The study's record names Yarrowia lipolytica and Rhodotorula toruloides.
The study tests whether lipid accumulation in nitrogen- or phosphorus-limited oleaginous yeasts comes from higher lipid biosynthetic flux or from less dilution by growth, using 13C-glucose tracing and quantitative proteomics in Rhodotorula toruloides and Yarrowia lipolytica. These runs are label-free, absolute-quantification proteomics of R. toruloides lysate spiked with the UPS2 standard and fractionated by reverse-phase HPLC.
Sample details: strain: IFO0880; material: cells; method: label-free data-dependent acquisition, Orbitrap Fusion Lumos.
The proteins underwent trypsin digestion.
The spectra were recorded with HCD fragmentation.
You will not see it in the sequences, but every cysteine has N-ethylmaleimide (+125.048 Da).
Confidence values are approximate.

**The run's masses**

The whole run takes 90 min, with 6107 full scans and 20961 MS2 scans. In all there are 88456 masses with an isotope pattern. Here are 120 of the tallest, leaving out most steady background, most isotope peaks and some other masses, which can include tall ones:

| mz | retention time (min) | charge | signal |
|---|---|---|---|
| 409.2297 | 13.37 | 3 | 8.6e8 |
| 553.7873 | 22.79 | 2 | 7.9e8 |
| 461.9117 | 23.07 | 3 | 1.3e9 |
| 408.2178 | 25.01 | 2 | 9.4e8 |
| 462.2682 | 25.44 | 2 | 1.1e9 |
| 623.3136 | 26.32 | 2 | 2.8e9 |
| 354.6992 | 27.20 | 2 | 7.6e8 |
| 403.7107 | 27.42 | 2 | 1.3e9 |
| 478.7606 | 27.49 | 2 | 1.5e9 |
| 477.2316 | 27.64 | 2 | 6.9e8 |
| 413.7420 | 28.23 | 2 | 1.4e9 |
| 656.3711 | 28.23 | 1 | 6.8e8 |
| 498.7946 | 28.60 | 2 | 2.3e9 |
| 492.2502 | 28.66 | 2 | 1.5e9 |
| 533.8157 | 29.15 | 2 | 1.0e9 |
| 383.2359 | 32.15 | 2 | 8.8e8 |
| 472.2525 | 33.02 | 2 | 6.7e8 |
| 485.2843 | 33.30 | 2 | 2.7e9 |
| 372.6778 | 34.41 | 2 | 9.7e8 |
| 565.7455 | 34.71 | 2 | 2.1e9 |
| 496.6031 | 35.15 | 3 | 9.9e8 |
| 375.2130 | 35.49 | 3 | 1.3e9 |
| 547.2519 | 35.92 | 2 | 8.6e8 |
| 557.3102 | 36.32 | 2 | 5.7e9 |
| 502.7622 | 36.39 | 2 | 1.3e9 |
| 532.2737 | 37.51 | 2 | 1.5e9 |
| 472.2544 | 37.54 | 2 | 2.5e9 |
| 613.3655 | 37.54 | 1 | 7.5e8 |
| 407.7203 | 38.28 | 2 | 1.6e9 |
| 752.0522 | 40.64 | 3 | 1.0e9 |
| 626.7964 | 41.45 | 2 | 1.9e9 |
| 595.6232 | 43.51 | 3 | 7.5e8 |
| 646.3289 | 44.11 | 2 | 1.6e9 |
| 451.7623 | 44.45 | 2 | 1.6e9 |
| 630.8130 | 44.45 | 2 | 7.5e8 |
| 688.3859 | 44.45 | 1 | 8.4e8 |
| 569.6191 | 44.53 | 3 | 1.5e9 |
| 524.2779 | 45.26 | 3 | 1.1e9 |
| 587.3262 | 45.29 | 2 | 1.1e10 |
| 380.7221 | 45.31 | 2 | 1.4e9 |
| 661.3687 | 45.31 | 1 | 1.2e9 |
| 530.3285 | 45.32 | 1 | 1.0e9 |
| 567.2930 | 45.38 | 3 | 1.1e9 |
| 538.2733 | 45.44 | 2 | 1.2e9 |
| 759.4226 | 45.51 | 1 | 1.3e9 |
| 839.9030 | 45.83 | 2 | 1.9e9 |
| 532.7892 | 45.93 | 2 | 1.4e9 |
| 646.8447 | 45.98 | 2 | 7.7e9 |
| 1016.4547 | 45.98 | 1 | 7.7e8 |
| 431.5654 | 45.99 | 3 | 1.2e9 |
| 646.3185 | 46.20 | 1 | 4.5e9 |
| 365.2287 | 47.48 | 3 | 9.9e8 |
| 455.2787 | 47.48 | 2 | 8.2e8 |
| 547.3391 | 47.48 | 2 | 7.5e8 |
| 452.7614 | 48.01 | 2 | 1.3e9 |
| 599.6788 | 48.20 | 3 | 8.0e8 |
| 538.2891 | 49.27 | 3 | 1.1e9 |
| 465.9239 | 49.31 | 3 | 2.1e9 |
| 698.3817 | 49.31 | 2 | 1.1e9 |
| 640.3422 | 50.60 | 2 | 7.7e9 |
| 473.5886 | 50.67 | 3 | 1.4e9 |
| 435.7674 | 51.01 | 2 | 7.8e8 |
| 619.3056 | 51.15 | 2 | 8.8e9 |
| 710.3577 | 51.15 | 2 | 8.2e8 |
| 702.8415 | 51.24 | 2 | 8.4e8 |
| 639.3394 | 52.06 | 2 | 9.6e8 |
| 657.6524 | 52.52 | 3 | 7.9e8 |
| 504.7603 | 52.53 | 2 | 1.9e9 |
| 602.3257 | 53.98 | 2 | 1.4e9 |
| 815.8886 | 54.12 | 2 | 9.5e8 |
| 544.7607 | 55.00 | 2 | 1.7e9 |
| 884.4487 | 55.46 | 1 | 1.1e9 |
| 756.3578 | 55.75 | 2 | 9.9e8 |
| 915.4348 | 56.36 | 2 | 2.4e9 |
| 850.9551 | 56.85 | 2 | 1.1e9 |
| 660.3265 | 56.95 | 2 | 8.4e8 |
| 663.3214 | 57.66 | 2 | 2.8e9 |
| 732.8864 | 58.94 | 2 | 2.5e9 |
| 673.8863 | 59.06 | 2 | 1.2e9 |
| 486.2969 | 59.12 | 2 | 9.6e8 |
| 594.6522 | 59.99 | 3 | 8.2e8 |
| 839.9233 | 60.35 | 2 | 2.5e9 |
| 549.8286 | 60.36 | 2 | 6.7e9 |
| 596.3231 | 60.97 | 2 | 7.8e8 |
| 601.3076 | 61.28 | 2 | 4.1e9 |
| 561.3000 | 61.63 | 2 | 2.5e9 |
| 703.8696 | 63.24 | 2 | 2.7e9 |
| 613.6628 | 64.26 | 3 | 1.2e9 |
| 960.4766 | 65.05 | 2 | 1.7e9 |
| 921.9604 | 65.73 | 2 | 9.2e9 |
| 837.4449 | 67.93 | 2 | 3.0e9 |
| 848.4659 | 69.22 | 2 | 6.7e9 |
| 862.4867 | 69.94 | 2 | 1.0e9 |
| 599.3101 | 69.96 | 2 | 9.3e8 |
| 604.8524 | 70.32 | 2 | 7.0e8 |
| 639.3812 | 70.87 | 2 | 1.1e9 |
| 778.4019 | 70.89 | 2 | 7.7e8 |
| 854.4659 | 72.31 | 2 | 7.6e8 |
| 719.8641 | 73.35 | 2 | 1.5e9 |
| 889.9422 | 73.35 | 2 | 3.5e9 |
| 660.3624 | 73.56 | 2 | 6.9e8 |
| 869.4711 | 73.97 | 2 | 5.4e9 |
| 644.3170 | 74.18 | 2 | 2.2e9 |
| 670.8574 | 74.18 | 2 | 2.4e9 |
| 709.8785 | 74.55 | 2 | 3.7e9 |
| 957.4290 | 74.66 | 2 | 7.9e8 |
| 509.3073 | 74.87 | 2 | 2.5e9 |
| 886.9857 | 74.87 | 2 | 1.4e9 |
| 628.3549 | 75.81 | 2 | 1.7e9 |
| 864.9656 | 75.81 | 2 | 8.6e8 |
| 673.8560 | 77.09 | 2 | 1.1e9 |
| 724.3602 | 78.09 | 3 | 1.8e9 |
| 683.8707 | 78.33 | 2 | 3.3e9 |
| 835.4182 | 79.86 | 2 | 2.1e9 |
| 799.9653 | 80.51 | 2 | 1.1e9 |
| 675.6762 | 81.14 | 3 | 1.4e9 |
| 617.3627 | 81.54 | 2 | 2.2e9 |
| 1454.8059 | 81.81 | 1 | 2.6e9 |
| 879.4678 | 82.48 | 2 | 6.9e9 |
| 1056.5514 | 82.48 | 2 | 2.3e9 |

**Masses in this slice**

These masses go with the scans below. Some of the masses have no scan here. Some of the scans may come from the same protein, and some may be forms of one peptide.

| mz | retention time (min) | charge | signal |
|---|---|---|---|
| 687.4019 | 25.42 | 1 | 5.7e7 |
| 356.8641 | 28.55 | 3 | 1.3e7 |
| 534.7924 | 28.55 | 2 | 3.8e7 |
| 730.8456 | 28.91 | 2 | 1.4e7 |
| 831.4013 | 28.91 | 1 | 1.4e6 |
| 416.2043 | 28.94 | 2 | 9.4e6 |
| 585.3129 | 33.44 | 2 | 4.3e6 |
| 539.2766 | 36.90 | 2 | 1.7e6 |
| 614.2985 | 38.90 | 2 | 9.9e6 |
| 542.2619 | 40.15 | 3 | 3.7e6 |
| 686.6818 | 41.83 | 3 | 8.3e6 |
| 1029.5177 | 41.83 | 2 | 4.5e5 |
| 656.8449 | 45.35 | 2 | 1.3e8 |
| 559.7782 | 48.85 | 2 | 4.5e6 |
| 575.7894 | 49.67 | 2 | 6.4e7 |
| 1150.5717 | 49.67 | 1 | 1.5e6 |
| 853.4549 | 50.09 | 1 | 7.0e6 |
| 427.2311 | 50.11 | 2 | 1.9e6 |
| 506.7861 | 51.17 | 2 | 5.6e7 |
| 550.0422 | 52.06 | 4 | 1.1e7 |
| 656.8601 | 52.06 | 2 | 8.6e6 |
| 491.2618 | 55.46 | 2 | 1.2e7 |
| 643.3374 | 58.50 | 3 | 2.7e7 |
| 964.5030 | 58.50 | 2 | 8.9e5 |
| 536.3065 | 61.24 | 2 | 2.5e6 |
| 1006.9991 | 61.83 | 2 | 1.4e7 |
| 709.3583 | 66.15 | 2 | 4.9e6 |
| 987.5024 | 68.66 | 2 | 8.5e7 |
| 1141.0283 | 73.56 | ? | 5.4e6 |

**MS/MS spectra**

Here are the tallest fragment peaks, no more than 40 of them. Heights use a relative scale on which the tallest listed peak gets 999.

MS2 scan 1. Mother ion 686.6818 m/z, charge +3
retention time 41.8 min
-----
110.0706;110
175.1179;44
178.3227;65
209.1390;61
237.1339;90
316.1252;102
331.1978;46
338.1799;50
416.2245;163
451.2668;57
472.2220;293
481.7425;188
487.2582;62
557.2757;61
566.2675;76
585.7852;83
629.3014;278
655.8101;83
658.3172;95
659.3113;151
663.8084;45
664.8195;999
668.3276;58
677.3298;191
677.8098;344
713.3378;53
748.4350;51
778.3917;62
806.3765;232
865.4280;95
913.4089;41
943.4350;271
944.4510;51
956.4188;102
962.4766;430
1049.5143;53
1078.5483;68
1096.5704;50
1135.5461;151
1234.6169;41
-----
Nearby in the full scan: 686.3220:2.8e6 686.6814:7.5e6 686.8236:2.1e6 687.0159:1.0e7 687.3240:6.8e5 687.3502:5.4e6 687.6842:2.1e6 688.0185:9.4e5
Rank 1: LSHLPSLSSSSPSTSTASPSK 0.90
Fragment annotation: y(10) = 962.4766 | y(10) 2+ = 481.7425 | imm(H) = 110.0706 | y(9) = 865.4280 | y(14) 2+ = 655.8101 | b(11)-H2O = 1078.5483 | y(8) = 778.3917 | b(4) = 451.2668 | y(11) = 1049.5143 | b(7) = 748.4350 | b(3) = 338.1799 | b(11) = 1096.5704 | y(3) = 331.1978

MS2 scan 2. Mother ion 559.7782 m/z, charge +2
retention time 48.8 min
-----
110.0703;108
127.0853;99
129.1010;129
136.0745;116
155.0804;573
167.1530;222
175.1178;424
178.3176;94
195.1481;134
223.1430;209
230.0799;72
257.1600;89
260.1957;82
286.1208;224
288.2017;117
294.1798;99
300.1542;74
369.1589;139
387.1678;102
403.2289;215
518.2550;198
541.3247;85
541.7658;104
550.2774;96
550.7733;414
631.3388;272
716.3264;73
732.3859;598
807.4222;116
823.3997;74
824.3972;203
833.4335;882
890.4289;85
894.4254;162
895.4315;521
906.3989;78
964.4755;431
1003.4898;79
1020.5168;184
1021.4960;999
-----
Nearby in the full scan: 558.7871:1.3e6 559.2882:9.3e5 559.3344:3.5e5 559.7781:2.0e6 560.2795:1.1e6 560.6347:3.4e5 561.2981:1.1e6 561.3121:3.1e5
Rank 1: PGMTTLDIDR 0.99
Fragment annotation: y(9) = 1021.4960 | y(7) = 833.4335 | y(6) = 732.3859 | b(2) = 155.0804 | y(8) = 964.4755 | y(1) = 175.1178 | parent-H2O 2+ = 550.7733 | y(5) = 631.3388 | b(3) = 286.1208 | y(3) = 403.2289 | y(4) = 518.2550 | b(4)-H2O = 369.1589 | b(4) = 387.1678 | a(2) = 127.0853 | y(9)-H2O = 1003.4898 | b(7) = 716.3264

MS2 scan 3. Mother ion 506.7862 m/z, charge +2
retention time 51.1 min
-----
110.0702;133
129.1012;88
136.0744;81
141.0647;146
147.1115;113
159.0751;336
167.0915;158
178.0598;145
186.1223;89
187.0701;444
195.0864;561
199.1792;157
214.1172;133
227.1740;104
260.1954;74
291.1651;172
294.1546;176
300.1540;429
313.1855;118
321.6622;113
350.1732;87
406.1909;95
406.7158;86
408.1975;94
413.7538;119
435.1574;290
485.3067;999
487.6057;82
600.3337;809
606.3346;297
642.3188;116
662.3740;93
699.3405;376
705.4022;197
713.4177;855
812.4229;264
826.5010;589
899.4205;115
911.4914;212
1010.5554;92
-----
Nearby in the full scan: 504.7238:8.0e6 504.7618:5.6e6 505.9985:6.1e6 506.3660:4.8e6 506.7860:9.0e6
Rank 1: GELLDPQLK 0.99
Fragment annotation: y(4) = 485.3067 | y(6) = 713.4177 | y(5) = 600.3337 | y(7) = 826.5010 | b(2) = 187.0701 | b(3) = 300.1540 | a(2) = 159.0751 | int LL-CO = 199.1792 | y(7) 2+ = 413.7538 | y(1) = 147.1115 | int LL = 227.1740 | y(1)-H2O = 129.1012 | y(2) = 260.1954
Probable co-eluting peptide: GHVNVVVIGHVDSGK (3+), giving b(2) = 195.0864 | y(3) = 291.1651 | b(3) = 294.1546 | y(4) = 406.1909 | b(4) = 408.1975 | b(6) = 606.3346 | y(6) = 642.3188 | y(7) = 699.3405 | b(7) = 705.4022 | y(8) = 812.4229 | y(9) = 911.4914 | y(10) = 1010.5554

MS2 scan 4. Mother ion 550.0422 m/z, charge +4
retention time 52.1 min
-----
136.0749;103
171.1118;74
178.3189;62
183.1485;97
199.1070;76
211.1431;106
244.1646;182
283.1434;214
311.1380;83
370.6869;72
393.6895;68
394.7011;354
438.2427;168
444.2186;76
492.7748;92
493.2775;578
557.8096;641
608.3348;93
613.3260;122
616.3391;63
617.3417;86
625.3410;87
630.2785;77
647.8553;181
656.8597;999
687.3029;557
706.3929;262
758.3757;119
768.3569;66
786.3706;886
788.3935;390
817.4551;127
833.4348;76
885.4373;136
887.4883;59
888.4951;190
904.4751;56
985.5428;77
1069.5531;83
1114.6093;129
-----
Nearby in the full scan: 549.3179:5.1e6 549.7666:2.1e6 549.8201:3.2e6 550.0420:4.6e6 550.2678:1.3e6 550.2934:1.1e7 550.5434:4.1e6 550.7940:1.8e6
Rank 1: RSAEADGVVPTPLAHAPHFPK 0.99
Fragment annotation: y(12) 2+ = 656.8597 | b(8) = 786.3706 | y(10) 2+ = 557.8096 | b(7) = 687.3029 | y(13) 2+ = 706.3929 | y(2) = 244.1646 | y(12)-H2O 2+ = 647.8553 | y(12) 3+ = 438.2427 | b(9) = 885.4373 | y(10) = 1114.6093 | a(8) = 758.3757 | int PL = 211.1431 | int PL-CO = 183.1485 | y(11) 2+ = 608.3348 | y(5) = 625.3410 | int PTPLAH = 617.3417 | b(6) = 630.2785 | y(7) = 833.4348 | int PT = 199.1070 | b(4) = 444.2186 | int PT-CO = 171.1118 | b(8) 2+ = 393.6895 | b(8)-H2O = 768.3569 | y(8) = 904.4751

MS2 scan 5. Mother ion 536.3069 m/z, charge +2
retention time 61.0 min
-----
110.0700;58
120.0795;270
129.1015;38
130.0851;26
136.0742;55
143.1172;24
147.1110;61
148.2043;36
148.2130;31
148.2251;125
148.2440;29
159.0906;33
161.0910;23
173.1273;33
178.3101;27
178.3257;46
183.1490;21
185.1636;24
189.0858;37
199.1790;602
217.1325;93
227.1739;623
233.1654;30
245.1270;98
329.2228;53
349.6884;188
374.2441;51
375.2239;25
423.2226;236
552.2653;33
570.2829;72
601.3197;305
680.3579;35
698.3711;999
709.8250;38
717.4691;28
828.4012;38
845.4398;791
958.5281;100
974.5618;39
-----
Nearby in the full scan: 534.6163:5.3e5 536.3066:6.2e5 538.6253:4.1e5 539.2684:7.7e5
Rank 1: ILFPPEVEK 0.99
Fragment annotation: y(6) = 698.3711 | y(7) = 845.4398 | b(2) = 227.1739 | a(2) = 199.1790 | y(5) = 601.3197 | imm(F) = 120.0795 | y(7) 2+ = 423.2226 | y(6) 2+ = 349.6884 | y(8) = 958.5281 | int FP = 245.1270 | int FP-CO = 217.1325 | y(1) = 147.1110 | b(3) = 374.2441 | y(1)-H2O = 129.1015 | y(6)-H2O = 680.3579 | int PPEVE = 552.2653 | y(1)-NH3 = 130.0851 | y(3) = 375.2239

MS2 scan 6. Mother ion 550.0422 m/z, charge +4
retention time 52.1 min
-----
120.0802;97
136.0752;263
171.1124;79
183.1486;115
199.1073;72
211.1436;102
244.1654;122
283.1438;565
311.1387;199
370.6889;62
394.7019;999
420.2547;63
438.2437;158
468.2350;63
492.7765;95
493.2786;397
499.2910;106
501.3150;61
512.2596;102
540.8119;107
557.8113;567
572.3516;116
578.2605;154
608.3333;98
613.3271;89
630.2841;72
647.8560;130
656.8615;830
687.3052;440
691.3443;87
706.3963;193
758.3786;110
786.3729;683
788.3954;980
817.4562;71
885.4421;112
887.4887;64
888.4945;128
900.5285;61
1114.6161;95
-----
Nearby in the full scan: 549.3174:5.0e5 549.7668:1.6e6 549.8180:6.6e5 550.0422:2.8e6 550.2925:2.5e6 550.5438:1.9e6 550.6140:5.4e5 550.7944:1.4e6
Same precursor as scan 4 and at about the same time. Shared peaks include scan 4's b(9), y(2), y(10), y(10) 2+, y(11) 2+, y(12) 2+, y(12) 3+ and y(13) 2+.
Rank 1: RSAEADGVVPTPLAHAPHFPK 0.90
Fragment annotation: y(12) 2+ = 656.8615 | b(8) = 786.3729 | y(10) 2+ = 557.8113 | b(7) = 687.3052 | y(13) 2+ = 706.3963 | y(12) 3+ = 438.2437 | y(12)-H2O 2+ = 647.8560 | y(2) = 244.1654 | int PL-CO = 183.1486 | b(9) = 885.4421 | a(8) = 758.3786 | int PL = 211.1436 | y(11) 2+ = 608.3333 | imm(F) = 120.0802 | y(10) = 1114.6161 | int PT-CO = 171.1124 | b(6) = 630.2841 | int PT = 199.1073

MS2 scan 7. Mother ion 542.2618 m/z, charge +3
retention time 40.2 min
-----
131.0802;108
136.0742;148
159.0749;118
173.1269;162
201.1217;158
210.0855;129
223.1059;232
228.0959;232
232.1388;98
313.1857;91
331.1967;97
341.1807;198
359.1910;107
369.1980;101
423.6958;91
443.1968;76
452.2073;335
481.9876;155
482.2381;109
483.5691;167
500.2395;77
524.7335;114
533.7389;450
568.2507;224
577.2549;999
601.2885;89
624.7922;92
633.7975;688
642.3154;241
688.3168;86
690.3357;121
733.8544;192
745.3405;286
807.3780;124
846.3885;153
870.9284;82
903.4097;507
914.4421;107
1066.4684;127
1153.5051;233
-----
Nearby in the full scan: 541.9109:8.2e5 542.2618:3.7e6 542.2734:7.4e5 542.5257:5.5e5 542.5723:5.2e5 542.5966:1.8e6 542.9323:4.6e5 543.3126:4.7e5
Rank 1: ASSLISYGTGSTMHGR 0.99
Fragment annotation: y(11) 2+ = 577.2549 | y(12) 2+ = 633.7975 | y(9) = 903.4097 | y(10) 2+ = 533.7389 | y(9) 2+ = 452.2073 | y(7) = 745.3405 | y(11) = 1153.5051 | b(3)-H2O = 228.0959 | y(11)-H2O 2+ = 568.2507 | b(4)-H2O = 341.1807 | y(14) 2+ = 733.8544 | int SL-CO = 173.1269 | int SL = 201.1217 | y(8) = 846.3885 | imm(Y) = 136.0742 | y(10) = 1066.4684 | y(13) 2+ = 690.3357 | b(2) = 159.0749 | y(10)-H2O 2+ = 524.7335 | a(2) = 131.0802 | b(4) = 359.1910 | y(3) = 369.1980 | y(2) = 232.1388 | a(4) = 331.1967 | y(12)-H2O 2+ = 624.7922 | y(8) 2+ = 423.6958 | y(5) = 601.2885 | y(6) = 688.3168 | y(4) = 500.2395 | y(9)-H2O 2+ = 443.1968

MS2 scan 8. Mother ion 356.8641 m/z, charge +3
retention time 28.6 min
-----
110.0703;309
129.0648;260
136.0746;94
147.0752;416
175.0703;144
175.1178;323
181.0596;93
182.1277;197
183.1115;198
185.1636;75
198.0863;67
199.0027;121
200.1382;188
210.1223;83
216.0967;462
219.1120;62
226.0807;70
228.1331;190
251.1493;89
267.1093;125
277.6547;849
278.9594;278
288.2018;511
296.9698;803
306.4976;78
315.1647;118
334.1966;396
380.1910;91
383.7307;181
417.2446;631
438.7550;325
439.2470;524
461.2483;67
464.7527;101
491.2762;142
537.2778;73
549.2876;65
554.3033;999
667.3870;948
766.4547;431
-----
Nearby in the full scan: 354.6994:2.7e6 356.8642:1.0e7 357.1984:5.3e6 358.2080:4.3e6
Rank 1: SSQVLHELR 0.99
Fragment annotation: y(4) = 554.3033 | y(5) = 667.3870 | y(4) 2+ = 277.6547 | y(3) = 417.2446 | y(7)-NH3 2+ = 439.2470 | y(2) = 288.2018 | int SQ = 216.0967 | y(6) = 766.4547 | a(2) = 147.0752 | y(5) 2+ = 334.1966 | y(7)-H2O 2+ = 438.7550 | y(1) = 175.1178 | imm(H) = 110.0703 | int QV = 228.1331 | int QV-CO = 200.1382 | y(6) 2+ = 383.7307 | b(2) = 175.0703 | y(8) 2+ = 491.2762 | int HE = 267.1093 | int SQV = 315.1647 | int LHE = 380.1910 | int LH = 251.1493 | y(4)-NH3 = 537.2778 | int SQ-H2O = 198.0863

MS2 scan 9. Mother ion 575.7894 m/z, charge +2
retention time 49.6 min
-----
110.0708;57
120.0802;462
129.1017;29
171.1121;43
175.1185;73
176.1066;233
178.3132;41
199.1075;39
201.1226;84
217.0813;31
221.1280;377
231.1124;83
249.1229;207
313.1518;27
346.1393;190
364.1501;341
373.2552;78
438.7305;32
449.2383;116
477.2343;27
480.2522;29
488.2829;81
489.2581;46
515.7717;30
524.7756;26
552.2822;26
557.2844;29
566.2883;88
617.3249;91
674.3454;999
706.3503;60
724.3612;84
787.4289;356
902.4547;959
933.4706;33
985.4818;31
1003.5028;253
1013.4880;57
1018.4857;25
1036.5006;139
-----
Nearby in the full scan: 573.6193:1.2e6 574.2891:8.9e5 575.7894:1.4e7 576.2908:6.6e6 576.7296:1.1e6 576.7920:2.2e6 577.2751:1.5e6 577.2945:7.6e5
Rank 1: FTDIGEDVVR 0.99
Fragment annotation: y(6) = 674.3454 | y(8) = 902.4547 | imm(F) = 120.0802 | a(2) = 221.1280 | y(7) = 787.4289 | b(3) = 364.1501 | y(9) = 1003.5028 | b(2) = 249.1229 | b(3)-H2O = 346.1393 | a(4) = 449.2383 | y(5) = 617.3249 | b(2)-H2O = 231.1124 | y(4) = 488.2829 | y(3) = 373.2552 | y(1) = 175.1185 | int IG = 171.1121 | int TD = 217.0813 | b(4) = 477.2343

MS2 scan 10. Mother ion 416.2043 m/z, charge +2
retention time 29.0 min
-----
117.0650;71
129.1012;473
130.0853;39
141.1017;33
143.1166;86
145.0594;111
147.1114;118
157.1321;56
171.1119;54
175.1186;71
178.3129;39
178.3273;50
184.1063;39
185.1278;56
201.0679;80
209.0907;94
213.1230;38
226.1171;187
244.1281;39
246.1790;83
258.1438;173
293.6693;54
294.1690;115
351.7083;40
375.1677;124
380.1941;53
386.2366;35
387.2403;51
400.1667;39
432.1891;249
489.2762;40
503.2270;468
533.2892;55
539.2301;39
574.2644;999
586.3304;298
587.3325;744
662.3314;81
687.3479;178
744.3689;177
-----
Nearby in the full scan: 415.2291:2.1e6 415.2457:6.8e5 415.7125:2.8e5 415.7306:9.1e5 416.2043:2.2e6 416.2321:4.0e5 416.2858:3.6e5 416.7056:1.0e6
Rank 1: SGLAAGCK 0.99
Fragment annotation: y(5) = 574.2644 | y(1)-H2O = 129.1012 | y(4) = 503.2270 | y(3) = 432.1891 | y(6) = 687.3479 | y(7) = 744.3689 | b(3) = 258.1438 | y(2) = 375.1677 | y(1) = 147.1114 | b(2) = 145.0594 | int GL-CO = 143.1166 | a(2) = 117.0650 | int LA = 185.1278 | int LA-CO = 157.1321 | int GL = 171.1119 | y(1)-NH3 = 130.0853

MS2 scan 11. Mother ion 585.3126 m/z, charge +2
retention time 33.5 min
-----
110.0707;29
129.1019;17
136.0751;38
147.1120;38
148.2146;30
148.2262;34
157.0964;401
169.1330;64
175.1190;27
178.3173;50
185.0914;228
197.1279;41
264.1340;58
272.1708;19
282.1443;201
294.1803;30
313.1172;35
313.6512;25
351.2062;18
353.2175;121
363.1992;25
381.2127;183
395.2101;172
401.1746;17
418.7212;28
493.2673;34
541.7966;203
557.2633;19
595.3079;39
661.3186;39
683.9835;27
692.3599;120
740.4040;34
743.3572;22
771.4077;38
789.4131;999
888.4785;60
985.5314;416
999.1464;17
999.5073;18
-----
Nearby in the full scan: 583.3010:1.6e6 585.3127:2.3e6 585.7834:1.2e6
Rank 1: SPPVPPPSYTK 0.99
Fragment annotation: y(7) = 789.4131 | y(9) = 985.5314 | a(2) = 157.0964 | b(2) = 185.0914 | y(10) 2+ = 541.7966 | b(3) = 282.1443 | b(4) = 381.2127 | y(7) 2+ = 395.2101 | a(4) = 353.2175 | y(6) = 692.3599 | int PV-CO = 169.1330 | y(8) = 888.4785 | b(3)-H2O = 264.1340 | int PV = 197.1279 | y(5) = 595.3079 | y(7)-H2O = 771.4077 | imm(Y) = 136.0751 | y(1) = 147.1120 | y(9) 2+ = 493.2673 | int PPV = 294.1803 | b(4)-H2O = 363.1992 | y(1)-H2O = 129.1019

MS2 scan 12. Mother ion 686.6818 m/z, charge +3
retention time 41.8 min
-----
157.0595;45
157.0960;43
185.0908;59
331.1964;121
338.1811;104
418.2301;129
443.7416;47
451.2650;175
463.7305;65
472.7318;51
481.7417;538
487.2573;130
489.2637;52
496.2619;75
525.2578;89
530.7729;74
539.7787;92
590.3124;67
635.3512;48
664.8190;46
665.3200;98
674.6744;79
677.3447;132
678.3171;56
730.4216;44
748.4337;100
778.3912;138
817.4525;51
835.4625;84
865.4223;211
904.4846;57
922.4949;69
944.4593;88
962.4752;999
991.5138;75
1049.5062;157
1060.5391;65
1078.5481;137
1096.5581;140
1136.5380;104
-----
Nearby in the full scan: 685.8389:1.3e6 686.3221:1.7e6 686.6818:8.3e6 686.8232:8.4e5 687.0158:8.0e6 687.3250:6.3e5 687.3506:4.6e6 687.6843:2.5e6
Same precursor as scan 1 and at about the same time. Recurring here: that scan's b(7), b(11), y(3), y(8), y(9), y(10), y(10) 2+ and y(11).
Rank 1: LSHLPSLSSSSPSTSTASPSK 0.99
Fragment annotation: y(10) = 962.4752 | y(10) 2+ = 481.7417 | y(9) = 865.4223 | b(4) = 451.2650 | y(11) = 1049.5062 | b(11) = 1096.5581 | y(8) = 778.3912 | b(11)-H2O = 1078.5481 | y(7) = 677.3447 | y(4) = 418.2301 | y(3) = 331.1964 | b(3) = 338.1811 | y(12) = 1136.5380 | b(7) = 748.4337 | b(11)-H2O 2+ = 539.7787 | y(11) 2+ = 525.2578 | y(10)-H2O = 944.4593 | b(8) = 835.4625 | b(10)-H2O 2+ = 496.2619 | b(10)-H2O = 991.5138 | b(9) = 922.4949 | y(6) = 590.3124 | int PS = 185.0908 | b(9)-H2O = 904.4846 | y(5) = 489.2637 | y(10)-H2O 2+ = 472.7318 | b(8)-H2O = 817.4525 | b(6) = 635.3512 | b(7)-H2O = 730.4216 | y(3)-H2O 2+ = 157.0960

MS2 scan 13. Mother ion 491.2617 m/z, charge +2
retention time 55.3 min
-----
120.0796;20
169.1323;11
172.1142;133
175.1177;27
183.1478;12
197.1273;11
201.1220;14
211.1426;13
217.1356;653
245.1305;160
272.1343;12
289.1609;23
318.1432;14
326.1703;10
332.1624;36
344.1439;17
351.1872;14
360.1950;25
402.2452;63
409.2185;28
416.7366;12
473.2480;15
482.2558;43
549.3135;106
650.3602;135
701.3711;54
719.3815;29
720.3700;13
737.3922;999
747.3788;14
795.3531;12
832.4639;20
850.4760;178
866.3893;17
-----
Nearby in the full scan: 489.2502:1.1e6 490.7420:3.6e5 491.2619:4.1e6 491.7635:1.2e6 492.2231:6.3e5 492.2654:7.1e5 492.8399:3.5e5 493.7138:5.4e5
Rank 1: MLSTFLNR 0.99
Fragment annotation: y(6) = 737.3922 | a(2) = 217.1356 | y(7) = 850.4760 | b(2) = 245.1305 | y(5) = 650.3602 | y(4) = 549.3135 | y(3) = 402.2452 | parent-H2O 2+ = 482.2558 | b(3) = 332.1624 | y(6)-H2O = 719.3815 | y(1) = 175.1177 | y(6)-H2O 2+ = 360.1950 | y(2) = 289.1609 | y(7)-H2O = 832.4639 | imm(F) = 120.0796 | int LS = 201.1220 | y(6)-NH3 = 720.3700 | y(7)-H2O 2+ = 416.7366 | y(2)-NH3 = 272.1343

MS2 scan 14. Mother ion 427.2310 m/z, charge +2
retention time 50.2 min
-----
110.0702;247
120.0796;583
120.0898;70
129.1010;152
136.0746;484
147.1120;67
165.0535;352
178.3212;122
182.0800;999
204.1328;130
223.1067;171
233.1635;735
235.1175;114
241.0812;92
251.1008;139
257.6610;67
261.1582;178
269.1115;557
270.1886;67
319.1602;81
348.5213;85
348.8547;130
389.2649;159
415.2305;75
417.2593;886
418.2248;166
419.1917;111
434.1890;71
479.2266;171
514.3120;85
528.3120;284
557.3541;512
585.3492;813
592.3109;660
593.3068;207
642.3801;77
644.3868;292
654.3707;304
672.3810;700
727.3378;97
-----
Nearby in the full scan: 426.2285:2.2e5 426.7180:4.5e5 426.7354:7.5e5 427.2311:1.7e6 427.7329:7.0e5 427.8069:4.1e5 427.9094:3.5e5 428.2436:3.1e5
Rank 1: RLFPASY 0.95
Fragment annotation: y(1) = 182.0800 | b(3) = 417.2593 | b(5) = 585.3492 | int LF-CO = 233.1635 | b(6) = 672.3810 | imm(F) = 120.0796 | y(2) = 269.1115 | a(5) = 557.3541 | imm(Y) = 136.0746 | b(6)-H2O = 654.3707 | a(6) = 644.3868 | int LF = 261.1582 | parent-H2O 2+ = 418.2248 | a(3) = 389.2649 | y(2)-H2O = 251.1008 | y(4)-H2O = 419.1917 | b(4) = 514.3120 | b(4) 2+ = 257.6610 | b(2) = 270.1886

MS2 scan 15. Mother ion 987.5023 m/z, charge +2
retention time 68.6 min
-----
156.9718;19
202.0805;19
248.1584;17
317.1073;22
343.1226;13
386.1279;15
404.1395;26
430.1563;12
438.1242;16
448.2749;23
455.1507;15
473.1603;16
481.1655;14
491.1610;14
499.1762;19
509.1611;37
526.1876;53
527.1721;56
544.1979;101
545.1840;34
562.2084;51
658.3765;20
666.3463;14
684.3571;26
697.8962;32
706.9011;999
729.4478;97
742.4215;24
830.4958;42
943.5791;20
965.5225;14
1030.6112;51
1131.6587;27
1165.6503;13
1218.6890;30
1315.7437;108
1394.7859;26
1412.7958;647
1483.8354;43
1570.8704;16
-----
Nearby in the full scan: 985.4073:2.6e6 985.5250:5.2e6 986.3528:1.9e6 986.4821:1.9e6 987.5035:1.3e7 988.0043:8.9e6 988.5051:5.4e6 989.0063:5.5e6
Rank 1: SDNSSAPPSTSLTPLASLTK 0.99
Fragment annotation: y(14) 2+ = 706.9011 | y(14) = 1412.7958 | y(13) = 1315.7437 | b(6)-H2O = 544.1979 | y(7) = 729.4478 | b(6) = 562.2084 | y(10) = 1030.6112 | y(15) = 1483.8354 | y(8) = 830.4958 | b(6)-NH3 = 545.1840 | y(14)-H2O 2+ = 697.8962 | y(12) = 1218.6890 | y(11) = 1131.6587 | y(14)-H2O = 1394.7859 | b(4) = 404.1395 | y(15) 2+ = 742.4215 | y(4) = 448.2749 | b(3) = 317.1073 | y(13) 2+ = 658.3765 | y(9) = 943.5791 | int NS = 202.0805 | y(2) = 248.1584 | y(16) = 1570.8704 | b(5)-H2O = 473.1603 | b(4)-H2O = 386.1279

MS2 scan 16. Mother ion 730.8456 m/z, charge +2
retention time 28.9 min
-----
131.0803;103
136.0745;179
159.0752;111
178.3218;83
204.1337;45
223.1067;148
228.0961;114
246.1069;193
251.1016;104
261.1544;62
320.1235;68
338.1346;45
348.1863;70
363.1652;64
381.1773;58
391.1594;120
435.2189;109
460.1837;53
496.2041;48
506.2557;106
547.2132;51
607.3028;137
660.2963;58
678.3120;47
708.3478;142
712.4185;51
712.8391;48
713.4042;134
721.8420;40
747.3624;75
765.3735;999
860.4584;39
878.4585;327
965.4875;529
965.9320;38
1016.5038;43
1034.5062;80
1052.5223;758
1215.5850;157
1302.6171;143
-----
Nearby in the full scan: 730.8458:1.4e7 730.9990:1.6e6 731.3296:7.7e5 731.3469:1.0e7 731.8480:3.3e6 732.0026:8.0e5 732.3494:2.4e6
Rank 1: SASYSSLGTTASSGGK 0.99
Fragment annotation: y(9) = 765.3735 | y(12) = 1052.5223 | y(11) = 965.4875 | y(10) = 878.4585 | b(3) = 246.1069 | imm(Y) = 136.0745 | y(13) = 1215.5850 | int SY-CO = 223.1067 | y(14) = 1302.6171 | y(8) = 708.3478 | y(7) = 607.3028 | b(4)-H2O = 391.1594 | b(3)-H2O = 228.0961 | b(2) = 159.0752 | y(5) = 435.2189 | y(6) = 506.2557 | int SY = 251.1016 | a(2) = 131.0803 | y(12)-H2O = 1034.5062 | y(9)-H2O = 747.3624 | y(4) = 348.1863 | int SYS-H2O = 320.1235 | y(3) = 261.1544 | b(5) = 496.2041 | b(7)-H2O = 678.3120 | y(2) = 204.1337 | int SYS = 338.1346 | parent-H2O 2+ = 721.8420

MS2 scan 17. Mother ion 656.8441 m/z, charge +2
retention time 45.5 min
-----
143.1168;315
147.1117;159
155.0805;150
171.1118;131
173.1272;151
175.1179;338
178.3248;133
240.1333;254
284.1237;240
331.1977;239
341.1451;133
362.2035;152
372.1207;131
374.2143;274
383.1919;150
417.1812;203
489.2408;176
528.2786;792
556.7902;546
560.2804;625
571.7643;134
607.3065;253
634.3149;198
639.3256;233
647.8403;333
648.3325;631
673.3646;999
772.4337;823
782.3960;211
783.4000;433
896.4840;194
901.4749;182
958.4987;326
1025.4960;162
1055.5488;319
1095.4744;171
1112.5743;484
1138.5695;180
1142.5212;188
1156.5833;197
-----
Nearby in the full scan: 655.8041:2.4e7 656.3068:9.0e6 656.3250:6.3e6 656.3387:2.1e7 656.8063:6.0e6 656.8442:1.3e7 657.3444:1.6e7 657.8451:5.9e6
Rank 1: VTGPGEVIADAQR 0.99
Fragment annotation: y(6) = 673.3646 | y(7) = 772.4337 | y(10) 2+ = 528.2786 | parent-NH3 2+ = 648.3325 | y(5) = 560.2804 | y(11) 2+ = 556.7902 | y(11) = 1112.5743 | y(1) = 175.1179 | parent-H2O 2+ = 647.8403 | y(9) = 958.4987 | y(10) = 1055.5488 | y(3) = 374.2143 | b(3)-H2O = 240.1333 | y(12) 2+ = 607.3065 | int PGE = 284.1237 | y(8) = 901.4749 | b(12) = 1138.5695 | y(4) = 489.2408 | a(2) = 173.1272 | int PGEV = 383.1919 | int GP = 155.0805 | int GPGE = 341.1451

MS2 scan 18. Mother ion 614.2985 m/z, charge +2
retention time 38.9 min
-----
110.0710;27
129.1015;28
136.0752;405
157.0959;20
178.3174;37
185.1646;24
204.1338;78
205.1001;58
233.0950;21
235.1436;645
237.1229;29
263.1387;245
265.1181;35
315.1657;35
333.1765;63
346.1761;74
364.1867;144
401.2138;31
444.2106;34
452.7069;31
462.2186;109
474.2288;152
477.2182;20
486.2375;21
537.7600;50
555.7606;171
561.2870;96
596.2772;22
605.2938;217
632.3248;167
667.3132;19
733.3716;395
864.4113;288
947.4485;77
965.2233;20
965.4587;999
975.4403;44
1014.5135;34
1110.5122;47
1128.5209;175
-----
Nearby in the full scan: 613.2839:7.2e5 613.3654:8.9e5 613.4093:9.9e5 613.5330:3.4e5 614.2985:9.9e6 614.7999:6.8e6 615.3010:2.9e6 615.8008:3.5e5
Rank 1: VYTMTAVEEGK 0.99
Fragment annotation: y(9) = 965.4587 | a(2) = 235.1436 | imm(Y) = 136.0752 | y(7) = 733.3716 | y(8) = 864.4113 | b(2) = 263.1387 | parent-H2O 2+ = 605.2938 | y(10) = 1128.5209 | y(10)-H2O 2+ = 555.7606 | y(6) = 632.3248 | y(9)-H2O 2+ = 474.2288 | b(3) = 364.1867 | y(4) = 462.2186 | y(5) = 561.2870 | y(2) = 204.1338 | y(9)-H2O = 947.4485 | b(3)-H2O = 346.1761 | y(3) = 333.1765 | int TM-CO = 205.1001 | y(10)-H2O = 1110.5122 | y(3)-H2O = 315.1657 | int YT = 265.1181 | y(4)-H2O = 444.2106 | int YT-CO = 237.1229 | y(1)-H2O = 129.1015 | b(5) = 596.2772 | int TM = 233.0950 | b(4)-H2O = 477.2182 | b(6) = 667.3132

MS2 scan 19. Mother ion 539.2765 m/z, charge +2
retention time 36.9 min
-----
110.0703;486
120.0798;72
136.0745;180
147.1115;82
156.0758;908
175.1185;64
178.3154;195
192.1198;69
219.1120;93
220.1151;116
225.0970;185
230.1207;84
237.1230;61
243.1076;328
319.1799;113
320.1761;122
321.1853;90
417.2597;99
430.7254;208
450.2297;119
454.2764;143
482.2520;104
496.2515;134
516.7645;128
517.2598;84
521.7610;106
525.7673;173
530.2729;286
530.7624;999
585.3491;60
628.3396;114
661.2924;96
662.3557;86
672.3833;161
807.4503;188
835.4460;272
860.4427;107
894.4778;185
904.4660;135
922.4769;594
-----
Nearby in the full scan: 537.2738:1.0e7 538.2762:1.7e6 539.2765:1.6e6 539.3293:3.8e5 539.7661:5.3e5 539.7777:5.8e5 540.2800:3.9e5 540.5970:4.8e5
Against scan 14, this peptide measures about 224.09 Da heavier. The peaks in common include scan 14's b(3), b(5) and b(6).
Rank 1: RLFPASYSH 0.99
Fragment annotation: parent-NH3 2+ = 530.7624 | y(1) = 156.0758 | b(8) = 922.4769 | imm(H) = 110.0703 | y(2) = 243.1076 | parent-H2O 2+ = 530.2729 | b(7) = 835.4460 | a(7) = 807.4503 | a(8) = 894.4778 | y(2)-H2O = 225.0970 | imm(Y) = 136.0745 | b(6) = 672.3833 | b(8)-H2O = 904.4660 | b(3) = 417.2597 | y(6) = 661.2924 | imm(F) = 120.0798 | b(5) = 585.3491

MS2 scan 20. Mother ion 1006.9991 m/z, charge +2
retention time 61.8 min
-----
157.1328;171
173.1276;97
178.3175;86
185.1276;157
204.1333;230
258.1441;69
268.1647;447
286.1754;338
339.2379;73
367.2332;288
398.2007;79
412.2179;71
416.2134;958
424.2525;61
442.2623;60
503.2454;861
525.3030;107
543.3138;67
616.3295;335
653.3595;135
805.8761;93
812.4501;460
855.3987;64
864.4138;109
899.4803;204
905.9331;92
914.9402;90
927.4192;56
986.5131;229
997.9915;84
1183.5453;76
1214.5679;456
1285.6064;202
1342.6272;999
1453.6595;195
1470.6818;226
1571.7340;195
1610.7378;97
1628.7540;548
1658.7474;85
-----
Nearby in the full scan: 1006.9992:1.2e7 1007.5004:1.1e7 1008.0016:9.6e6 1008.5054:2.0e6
Rank 1: AITVGTQGACSSPVLSPDGK 0.99
Fragment annotation: y(13) = 1342.6272 | y(4) = 416.2134 | y(5) = 503.2454 | y(16) = 1628.7540 | y(8) = 812.4501 | y(11) = 1214.5679 | b(3)-H2O = 268.1647 | b(3) = 286.1754 | y(6) = 616.3295 | b(4)-H2O = 367.2332 | y(2) = 204.1333 | y(10) = 986.5131 | y(14) = 1470.6818 | y(9) = 899.4803 | y(12) = 1285.6064 | y(15) = 1571.7340 | y(14)-NH3 = 1453.6595 | a(2) = 157.1328 | b(2) = 185.1276 | b(7)-H2O = 653.3595 | y(17) 2+ = 864.4138 | b(6)-H2O = 525.3030 | y(16)-H2O = 1610.7378 | y(16)-H2O 2+ = 805.8761 | y(18)-H2O 2+ = 905.9331 | y(18) 2+ = 914.9402 | parent-H2O 2+ = 997.9915 | y(4)-H2O = 398.2007 | b(12)-H2O = 1183.5453 | int TVG = 258.1441 | b(6) = 543.3138 | b(5)-H2O = 424.2525 | b(5) = 442.2623

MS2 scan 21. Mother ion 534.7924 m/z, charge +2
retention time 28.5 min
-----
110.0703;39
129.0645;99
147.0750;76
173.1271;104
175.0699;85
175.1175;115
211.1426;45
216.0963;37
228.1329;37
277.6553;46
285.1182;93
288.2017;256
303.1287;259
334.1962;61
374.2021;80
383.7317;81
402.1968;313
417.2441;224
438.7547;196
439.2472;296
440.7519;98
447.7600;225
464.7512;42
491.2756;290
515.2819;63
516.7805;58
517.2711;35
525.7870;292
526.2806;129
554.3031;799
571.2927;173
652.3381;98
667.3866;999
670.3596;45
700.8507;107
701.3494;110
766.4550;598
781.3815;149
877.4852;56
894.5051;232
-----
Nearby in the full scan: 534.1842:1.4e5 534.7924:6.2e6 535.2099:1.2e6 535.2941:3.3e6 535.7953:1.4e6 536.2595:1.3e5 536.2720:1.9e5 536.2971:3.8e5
The same neutral mass as scan 8, at another charge and at about the same time. The peaks in common include that scan's y(3), y(4), y(4) 2+, y(5), y(5) 2+, y(6), y(6) 2+ and y(8) 2+.
Rank 1: SSQVLHELR 0.99
Fragment annotation: y(5) = 667.3866 | y(4) = 554.3031 | y(6) = 766.4550 | b(4) = 402.1968 | y(7)-NH3 2+ = 439.2472 | parent-H2O 2+ = 525.7870 | y(8) 2+ = 491.2756 | b(3) = 303.1287 | y(2) = 288.2017 | y(7) = 894.5051 | y(7) 2+ = 447.7600 | y(3) = 417.2441 | y(7)-H2O 2+ = 438.7547 | b(7) = 781.3815 | parent-NH3 2+ = 526.2806 | y(1) = 175.1175 | b(6) = 652.3381 | b(3)-H2O = 285.1182 | b(2) = 175.0699 | y(6) 2+ = 383.7317 | a(4) = 374.2021 | a(2) = 147.0750 | b(5) = 515.2819 | y(5) 2+ = 334.1962 | y(7)-NH3 = 877.4852 | y(4) 2+ = 277.6553 | imm(H) = 110.0703 | int QV = 228.1329 | int SQ = 216.0963

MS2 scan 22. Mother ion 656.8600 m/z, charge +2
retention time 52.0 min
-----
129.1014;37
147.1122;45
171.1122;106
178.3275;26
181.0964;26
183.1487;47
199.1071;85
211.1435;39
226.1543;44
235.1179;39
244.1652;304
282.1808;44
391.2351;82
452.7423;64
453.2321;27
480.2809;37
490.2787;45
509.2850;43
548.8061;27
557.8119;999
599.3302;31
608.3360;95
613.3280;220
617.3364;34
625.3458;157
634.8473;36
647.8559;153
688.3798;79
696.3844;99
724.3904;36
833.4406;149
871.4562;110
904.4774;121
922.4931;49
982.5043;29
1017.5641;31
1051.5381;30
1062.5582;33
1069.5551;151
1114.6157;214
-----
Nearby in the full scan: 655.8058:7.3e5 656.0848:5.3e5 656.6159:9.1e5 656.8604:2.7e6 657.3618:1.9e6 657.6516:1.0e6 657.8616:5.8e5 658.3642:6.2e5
Relative to scan 4, this peptide measures about 884.43 Da lighter. The two peak together, so the shorter may have broken off the longer in the ion source. Shared peaks include scan 4's y(2), y(5), y(7), y(8), y(10), y(10) 2+ and y(11) 2+.
Rank 1: PTPLAHAPHFPK 0.99
Fragment annotation: y(10) 2+ = 557.8119 | y(2) = 244.1652 | y(10) = 1114.6157 | y(5) = 625.3458 | parent-H2O 2+ = 647.8559 | b(10) = 1069.5551 | y(7) = 833.4406 | y(8) = 904.4774 | a(2) = 171.1122 | y(6) = 696.3844 | y(11) 2+ = 608.3360 | b(2) = 199.1071 | y(3) = 391.2351 | b(7) = 688.3798 | y(8) 2+ = 452.7423 | b(9) = 922.4931 | int PL-CO = 183.1487 | int PLAHA = 490.2787 | y(1) = 147.1122 | y(2)-H2O = 226.1543 | int PLA = 282.1808 | y(9) 2+ = 509.2850 | int PL = 211.1435 | int PH = 235.1179 | b(5) = 480.2809 | y(1)-H2O = 129.1014 | b(6) = 617.3364 | b(6)-H2O = 599.3302 | y(9) = 1017.5641 | b(10)-H2O = 1051.5381 | b(2)-H2O = 181.0964

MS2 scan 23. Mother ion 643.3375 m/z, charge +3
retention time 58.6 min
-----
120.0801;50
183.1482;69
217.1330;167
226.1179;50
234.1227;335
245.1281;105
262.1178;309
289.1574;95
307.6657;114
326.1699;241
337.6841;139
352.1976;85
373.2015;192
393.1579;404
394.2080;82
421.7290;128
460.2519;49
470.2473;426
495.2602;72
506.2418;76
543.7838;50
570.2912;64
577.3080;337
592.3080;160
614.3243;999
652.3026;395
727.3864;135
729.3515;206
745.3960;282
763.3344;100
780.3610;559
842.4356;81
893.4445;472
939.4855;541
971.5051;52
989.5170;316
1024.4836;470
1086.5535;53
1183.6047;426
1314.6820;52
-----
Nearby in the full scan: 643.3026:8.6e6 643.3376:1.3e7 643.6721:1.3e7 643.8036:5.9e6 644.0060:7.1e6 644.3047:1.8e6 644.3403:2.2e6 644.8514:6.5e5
Rank 1: IHTPQPAPFPLDPGPSTR 0.99
Fragment annotation: y(6) = 614.3243 | y(9) = 939.4855 | y(11) = 1183.6047 | y(9) 2+ = 470.2473 | b(5) = 577.3080 | b(9) = 989.5170 | b(7) = 745.3960 | int PLD = 326.1699 | y(7) = 729.3515 | b(7) 2+ = 373.2015 | int PF-CO = 217.1330 | y(11) 2+ = 592.3080 | b(6) 2+ = 337.6841 | b(7)-H2O = 727.3864 | b(8) 2+ = 421.7290 | y(6) 2+ = 307.6657 | int PF = 245.1281 | b(5) 2+ = 289.1574 | b(3) = 352.1976 | int PQPA = 394.2080 | b(9) 2+ = 495.2602 | int PFPLD = 570.2912 | b(9)-H2O = 971.5051 | b(12) = 1314.6820 | imm(F) = 120.0801 | int PQ = 226.1179 | b(10) 2+ = 543.7838 | y(4) = 460.2519
Probable co-eluting peptide: NFMIQGGDFTR (2+), giving b(2) = 262.1178 | b(3) = 393.1579 | b(4) = 506.2418 | y(6) = 652.3026 | y(7) = 780.3610 | y(8) = 893.4445 | y(9) = 1024.4836

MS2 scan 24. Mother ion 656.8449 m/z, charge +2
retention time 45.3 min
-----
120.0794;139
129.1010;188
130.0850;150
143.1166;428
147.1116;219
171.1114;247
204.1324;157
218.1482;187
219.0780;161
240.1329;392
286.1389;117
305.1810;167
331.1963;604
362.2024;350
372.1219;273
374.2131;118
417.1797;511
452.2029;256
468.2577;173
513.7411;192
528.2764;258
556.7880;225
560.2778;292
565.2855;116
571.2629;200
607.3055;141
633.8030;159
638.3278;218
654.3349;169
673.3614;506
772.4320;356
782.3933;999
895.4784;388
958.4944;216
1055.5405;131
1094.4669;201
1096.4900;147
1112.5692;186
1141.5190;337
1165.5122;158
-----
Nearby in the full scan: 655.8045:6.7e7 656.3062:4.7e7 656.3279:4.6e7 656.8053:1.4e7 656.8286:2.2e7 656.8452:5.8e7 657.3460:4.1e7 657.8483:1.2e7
The same precursor as scan 17 and at about the same time. The peaks in common include that scan's y(6), y(7), y(9), y(10), y(10) 2+, y(11), y(11) 2+ and y(12) 2+.
Rank 1: VTGPGEVIADAQR 0.99
Fragment annotation: y(6) = 673.3614 | b(3)-H2O = 240.1329 | y(7) = 772.4320 | y(5) = 560.2778 | y(10) 2+ = 528.2764 | y(11) 2+ = 556.7880 | y(9) = 958.4944 | y(11) = 1112.5692 | y(12) 2+ = 607.3055 | y(10) = 1055.5405 | y(3) = 374.2131 | int GEV = 286.1389

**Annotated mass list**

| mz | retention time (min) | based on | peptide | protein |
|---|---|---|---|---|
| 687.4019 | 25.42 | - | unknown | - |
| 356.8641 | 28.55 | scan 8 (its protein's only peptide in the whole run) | SSQVLHELR | Succinate dehydrogenase assembly factor 2, mitochondrial (A0A0K3C913) (rests on one peptide) |
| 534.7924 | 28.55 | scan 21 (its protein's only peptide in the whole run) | SSQVLHELR | Succinate dehydrogenase assembly factor 2, mitochondrial (A0A0K3C913) (rests on one peptide) |
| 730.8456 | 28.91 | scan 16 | SASYSSLGTTASSGGK | Uncharacterized protein (A0A2T0AGL2) |
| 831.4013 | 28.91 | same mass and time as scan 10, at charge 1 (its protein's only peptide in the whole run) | SGLAAGCK | RHTO0S06e10154g1_1 (A0A061AY29) (rests on one peptide) |
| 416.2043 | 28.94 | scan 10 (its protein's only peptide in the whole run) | SGLAAGCK | RHTO0S06e10154g1_1 (A0A061AY29) (rests on one peptide) |
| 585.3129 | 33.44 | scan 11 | SPPVPPPSYTK | Uncharacterized protein (A0A2T0AGL2) |
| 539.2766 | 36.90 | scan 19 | RLFPASYSH | serine C-palmitoyltransferase (A0A0K3CLU2) |
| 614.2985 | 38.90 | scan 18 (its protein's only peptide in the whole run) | VYTMTAVEEGK | RHTO0S13e02872g1_1 (A0A061BG60) (rests on one peptide) |
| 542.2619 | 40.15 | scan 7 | ASSLISYGTGSTMHGR | serine C-palmitoyltransferase (A0A0K3CLU2) |
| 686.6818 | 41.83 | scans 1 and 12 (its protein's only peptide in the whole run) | LSHLPSLSSSSPSTSTASPSK | NUDE domain-containing protein (A0A2T0ABR4) (rests on one peptide) |
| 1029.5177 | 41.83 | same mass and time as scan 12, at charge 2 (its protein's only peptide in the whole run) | LSHLPSLSSSSPSTSTASPSK | NUDE domain-containing protein (A0A2T0ABR4) (rests on one peptide) |
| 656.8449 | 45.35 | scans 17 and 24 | VTGPGEVIADAQR | BY PROTMAP: gi|342319344|gb|EGU11293.1| Exosome complex exonuclease rrp4 [Rhodotorula glutinis ATCC 204091] (A0A0K3CB64) |
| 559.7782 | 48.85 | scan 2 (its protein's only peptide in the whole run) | PGMTTLDIDR | Methionine aminopeptidase (A0A061BCS9) (rests on one peptide) |
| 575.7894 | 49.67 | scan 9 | FTDIGEDVVR | BY PROTMAP: gi|472582588|gb|EMS20266.1| translocation protein SEC63 [Rhodosporidium toruloides NP11] gi|647399092|emb|CDR43531.1| RHTO0S08e02718g1_1 [Rhodosporidium toruloides] (A0A0K3CEI6) |
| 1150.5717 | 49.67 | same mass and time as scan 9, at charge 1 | FTDIGEDVVR | BY PROTMAP: gi|472582588|gb|EMS20266.1| translocation protein SEC63 [Rhodosporidium toruloides NP11] gi|647399092|emb|CDR43531.1| RHTO0S08e02718g1_1 [Rhodosporidium toruloides] (A0A0K3CEI6) |
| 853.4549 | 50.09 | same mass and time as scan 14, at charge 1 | RLFPASY | serine C-palmitoyltransferase (A0A0K3CLU2) |
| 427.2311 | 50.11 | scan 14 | RLFPASY | serine C-palmitoyltransferase (A0A0K3CLU2) |
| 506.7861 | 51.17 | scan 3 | GELLDPQLK | Dipeptidyl-peptidase V (A0A2T0AI30) |
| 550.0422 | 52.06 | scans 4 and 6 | RSAEADGVVPTPLAHAPHFPK | BY PROTMAP: gi|472582588|gb|EMS20266.1| translocation protein SEC63 [Rhodosporidium toruloides NP11] gi|647399092|emb|CDR43531.1| RHTO0S08e02718g1_1 [Rhodosporidium toruloides] (A0A0K3CEI6) |
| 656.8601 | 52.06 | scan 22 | PTPLAHAPHFPK | BY PROTMAP: gi|472582588|gb|EMS20266.1| translocation protein SEC63 [Rhodosporidium toruloides NP11] gi|647399092|emb|CDR43531.1| RHTO0S08e02718g1_1 [Rhodosporidium toruloides] (A0A0K3CEI6) |
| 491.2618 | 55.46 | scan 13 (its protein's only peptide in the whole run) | MLSTFLNR | BY PROTMAP: gi|342319290|gb|EGU11239.1| Sorting nexin-41 [Rhodotorula glutinis ATCC 204091] (A0A0K3C5G5) (rests on one peptide) |
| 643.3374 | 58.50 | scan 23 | IHTPQPAPFPLDPGPSTR | BY PROTMAP: gi|342319344|gb|EGU11293.1| Exosome complex exonuclease rrp4 [Rhodotorula glutinis ATCC 204091] (A0A0K3CB64) |
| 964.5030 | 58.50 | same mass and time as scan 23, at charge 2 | IHTPQPAPFPLDPGPSTR | BY PROTMAP: gi|342319344|gb|EGU11293.1| Exosome complex exonuclease rrp4 [Rhodotorula glutinis ATCC 204091] (A0A0K3CB64) |
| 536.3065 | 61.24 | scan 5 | ILFPPEVEK | Dipeptidyl-peptidase V (A0A2T0AI30) |
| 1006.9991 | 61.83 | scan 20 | AITVGTQGACSSPVLSPDGK | Dipeptidyl-peptidase V (A0A2T0AI30) |
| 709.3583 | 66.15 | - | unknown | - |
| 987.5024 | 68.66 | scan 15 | SDNSSAPPSTSLTPLASLTK | Dipeptidyl-peptidase V (A0A2T0AI30) |
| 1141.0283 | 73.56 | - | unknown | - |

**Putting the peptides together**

- Scans 3, 5, 15 and 20: 4 peptides of Dipeptidyl-peptidase V (AAT19DRAFT_8736, A0A2T0AI30). These scans cover residues 367-386, 505-524, 552-560 and 568-576 of its 817 residues.
- Scans 4, 6, 9 and 22: 3 peptides of BY PROTMAP: gi|472582588|gb|EMS20266.1| translocation protein SEC63 [Rhodosporidium toruloides NP11] gi|647399092|emb|CDR43531.1| RHTO0S08e02718g1_1 [Rhodosporidium toruloides] (FGENESH: predicted gene_5.366, A0A0K3CEI6). These scans cover residues 503-523 and 548-557 of its 667 residues.
- Scans 7, 14 and 19: 3 peptides of serine C-palmitoyltransferase (FGENESH: predicted gene_10.103, A0A0K3CLU2). These scans cover residues 130-145 and 267-275 of its 747 residues.
- Scans 11 and 16: 2 peptides of Uncharacterized protein (AAT19DRAFT_12561, A0A2T0AGL2). These scans cover residues 871-881 and 1032-1047 of its 1232 residues.
- Scans 17, 23 and 24: 2 peptides of BY PROTMAP: gi|342319344|gb|EGU11293.1| Exosome complex exonuclease rrp4 [Rhodotorula glutinis ATCC 204091] (FGENESH: predicted gene_1.242, A0A0K3CB64). These scans cover residues 35-52 and 87-99 of its 545 residues.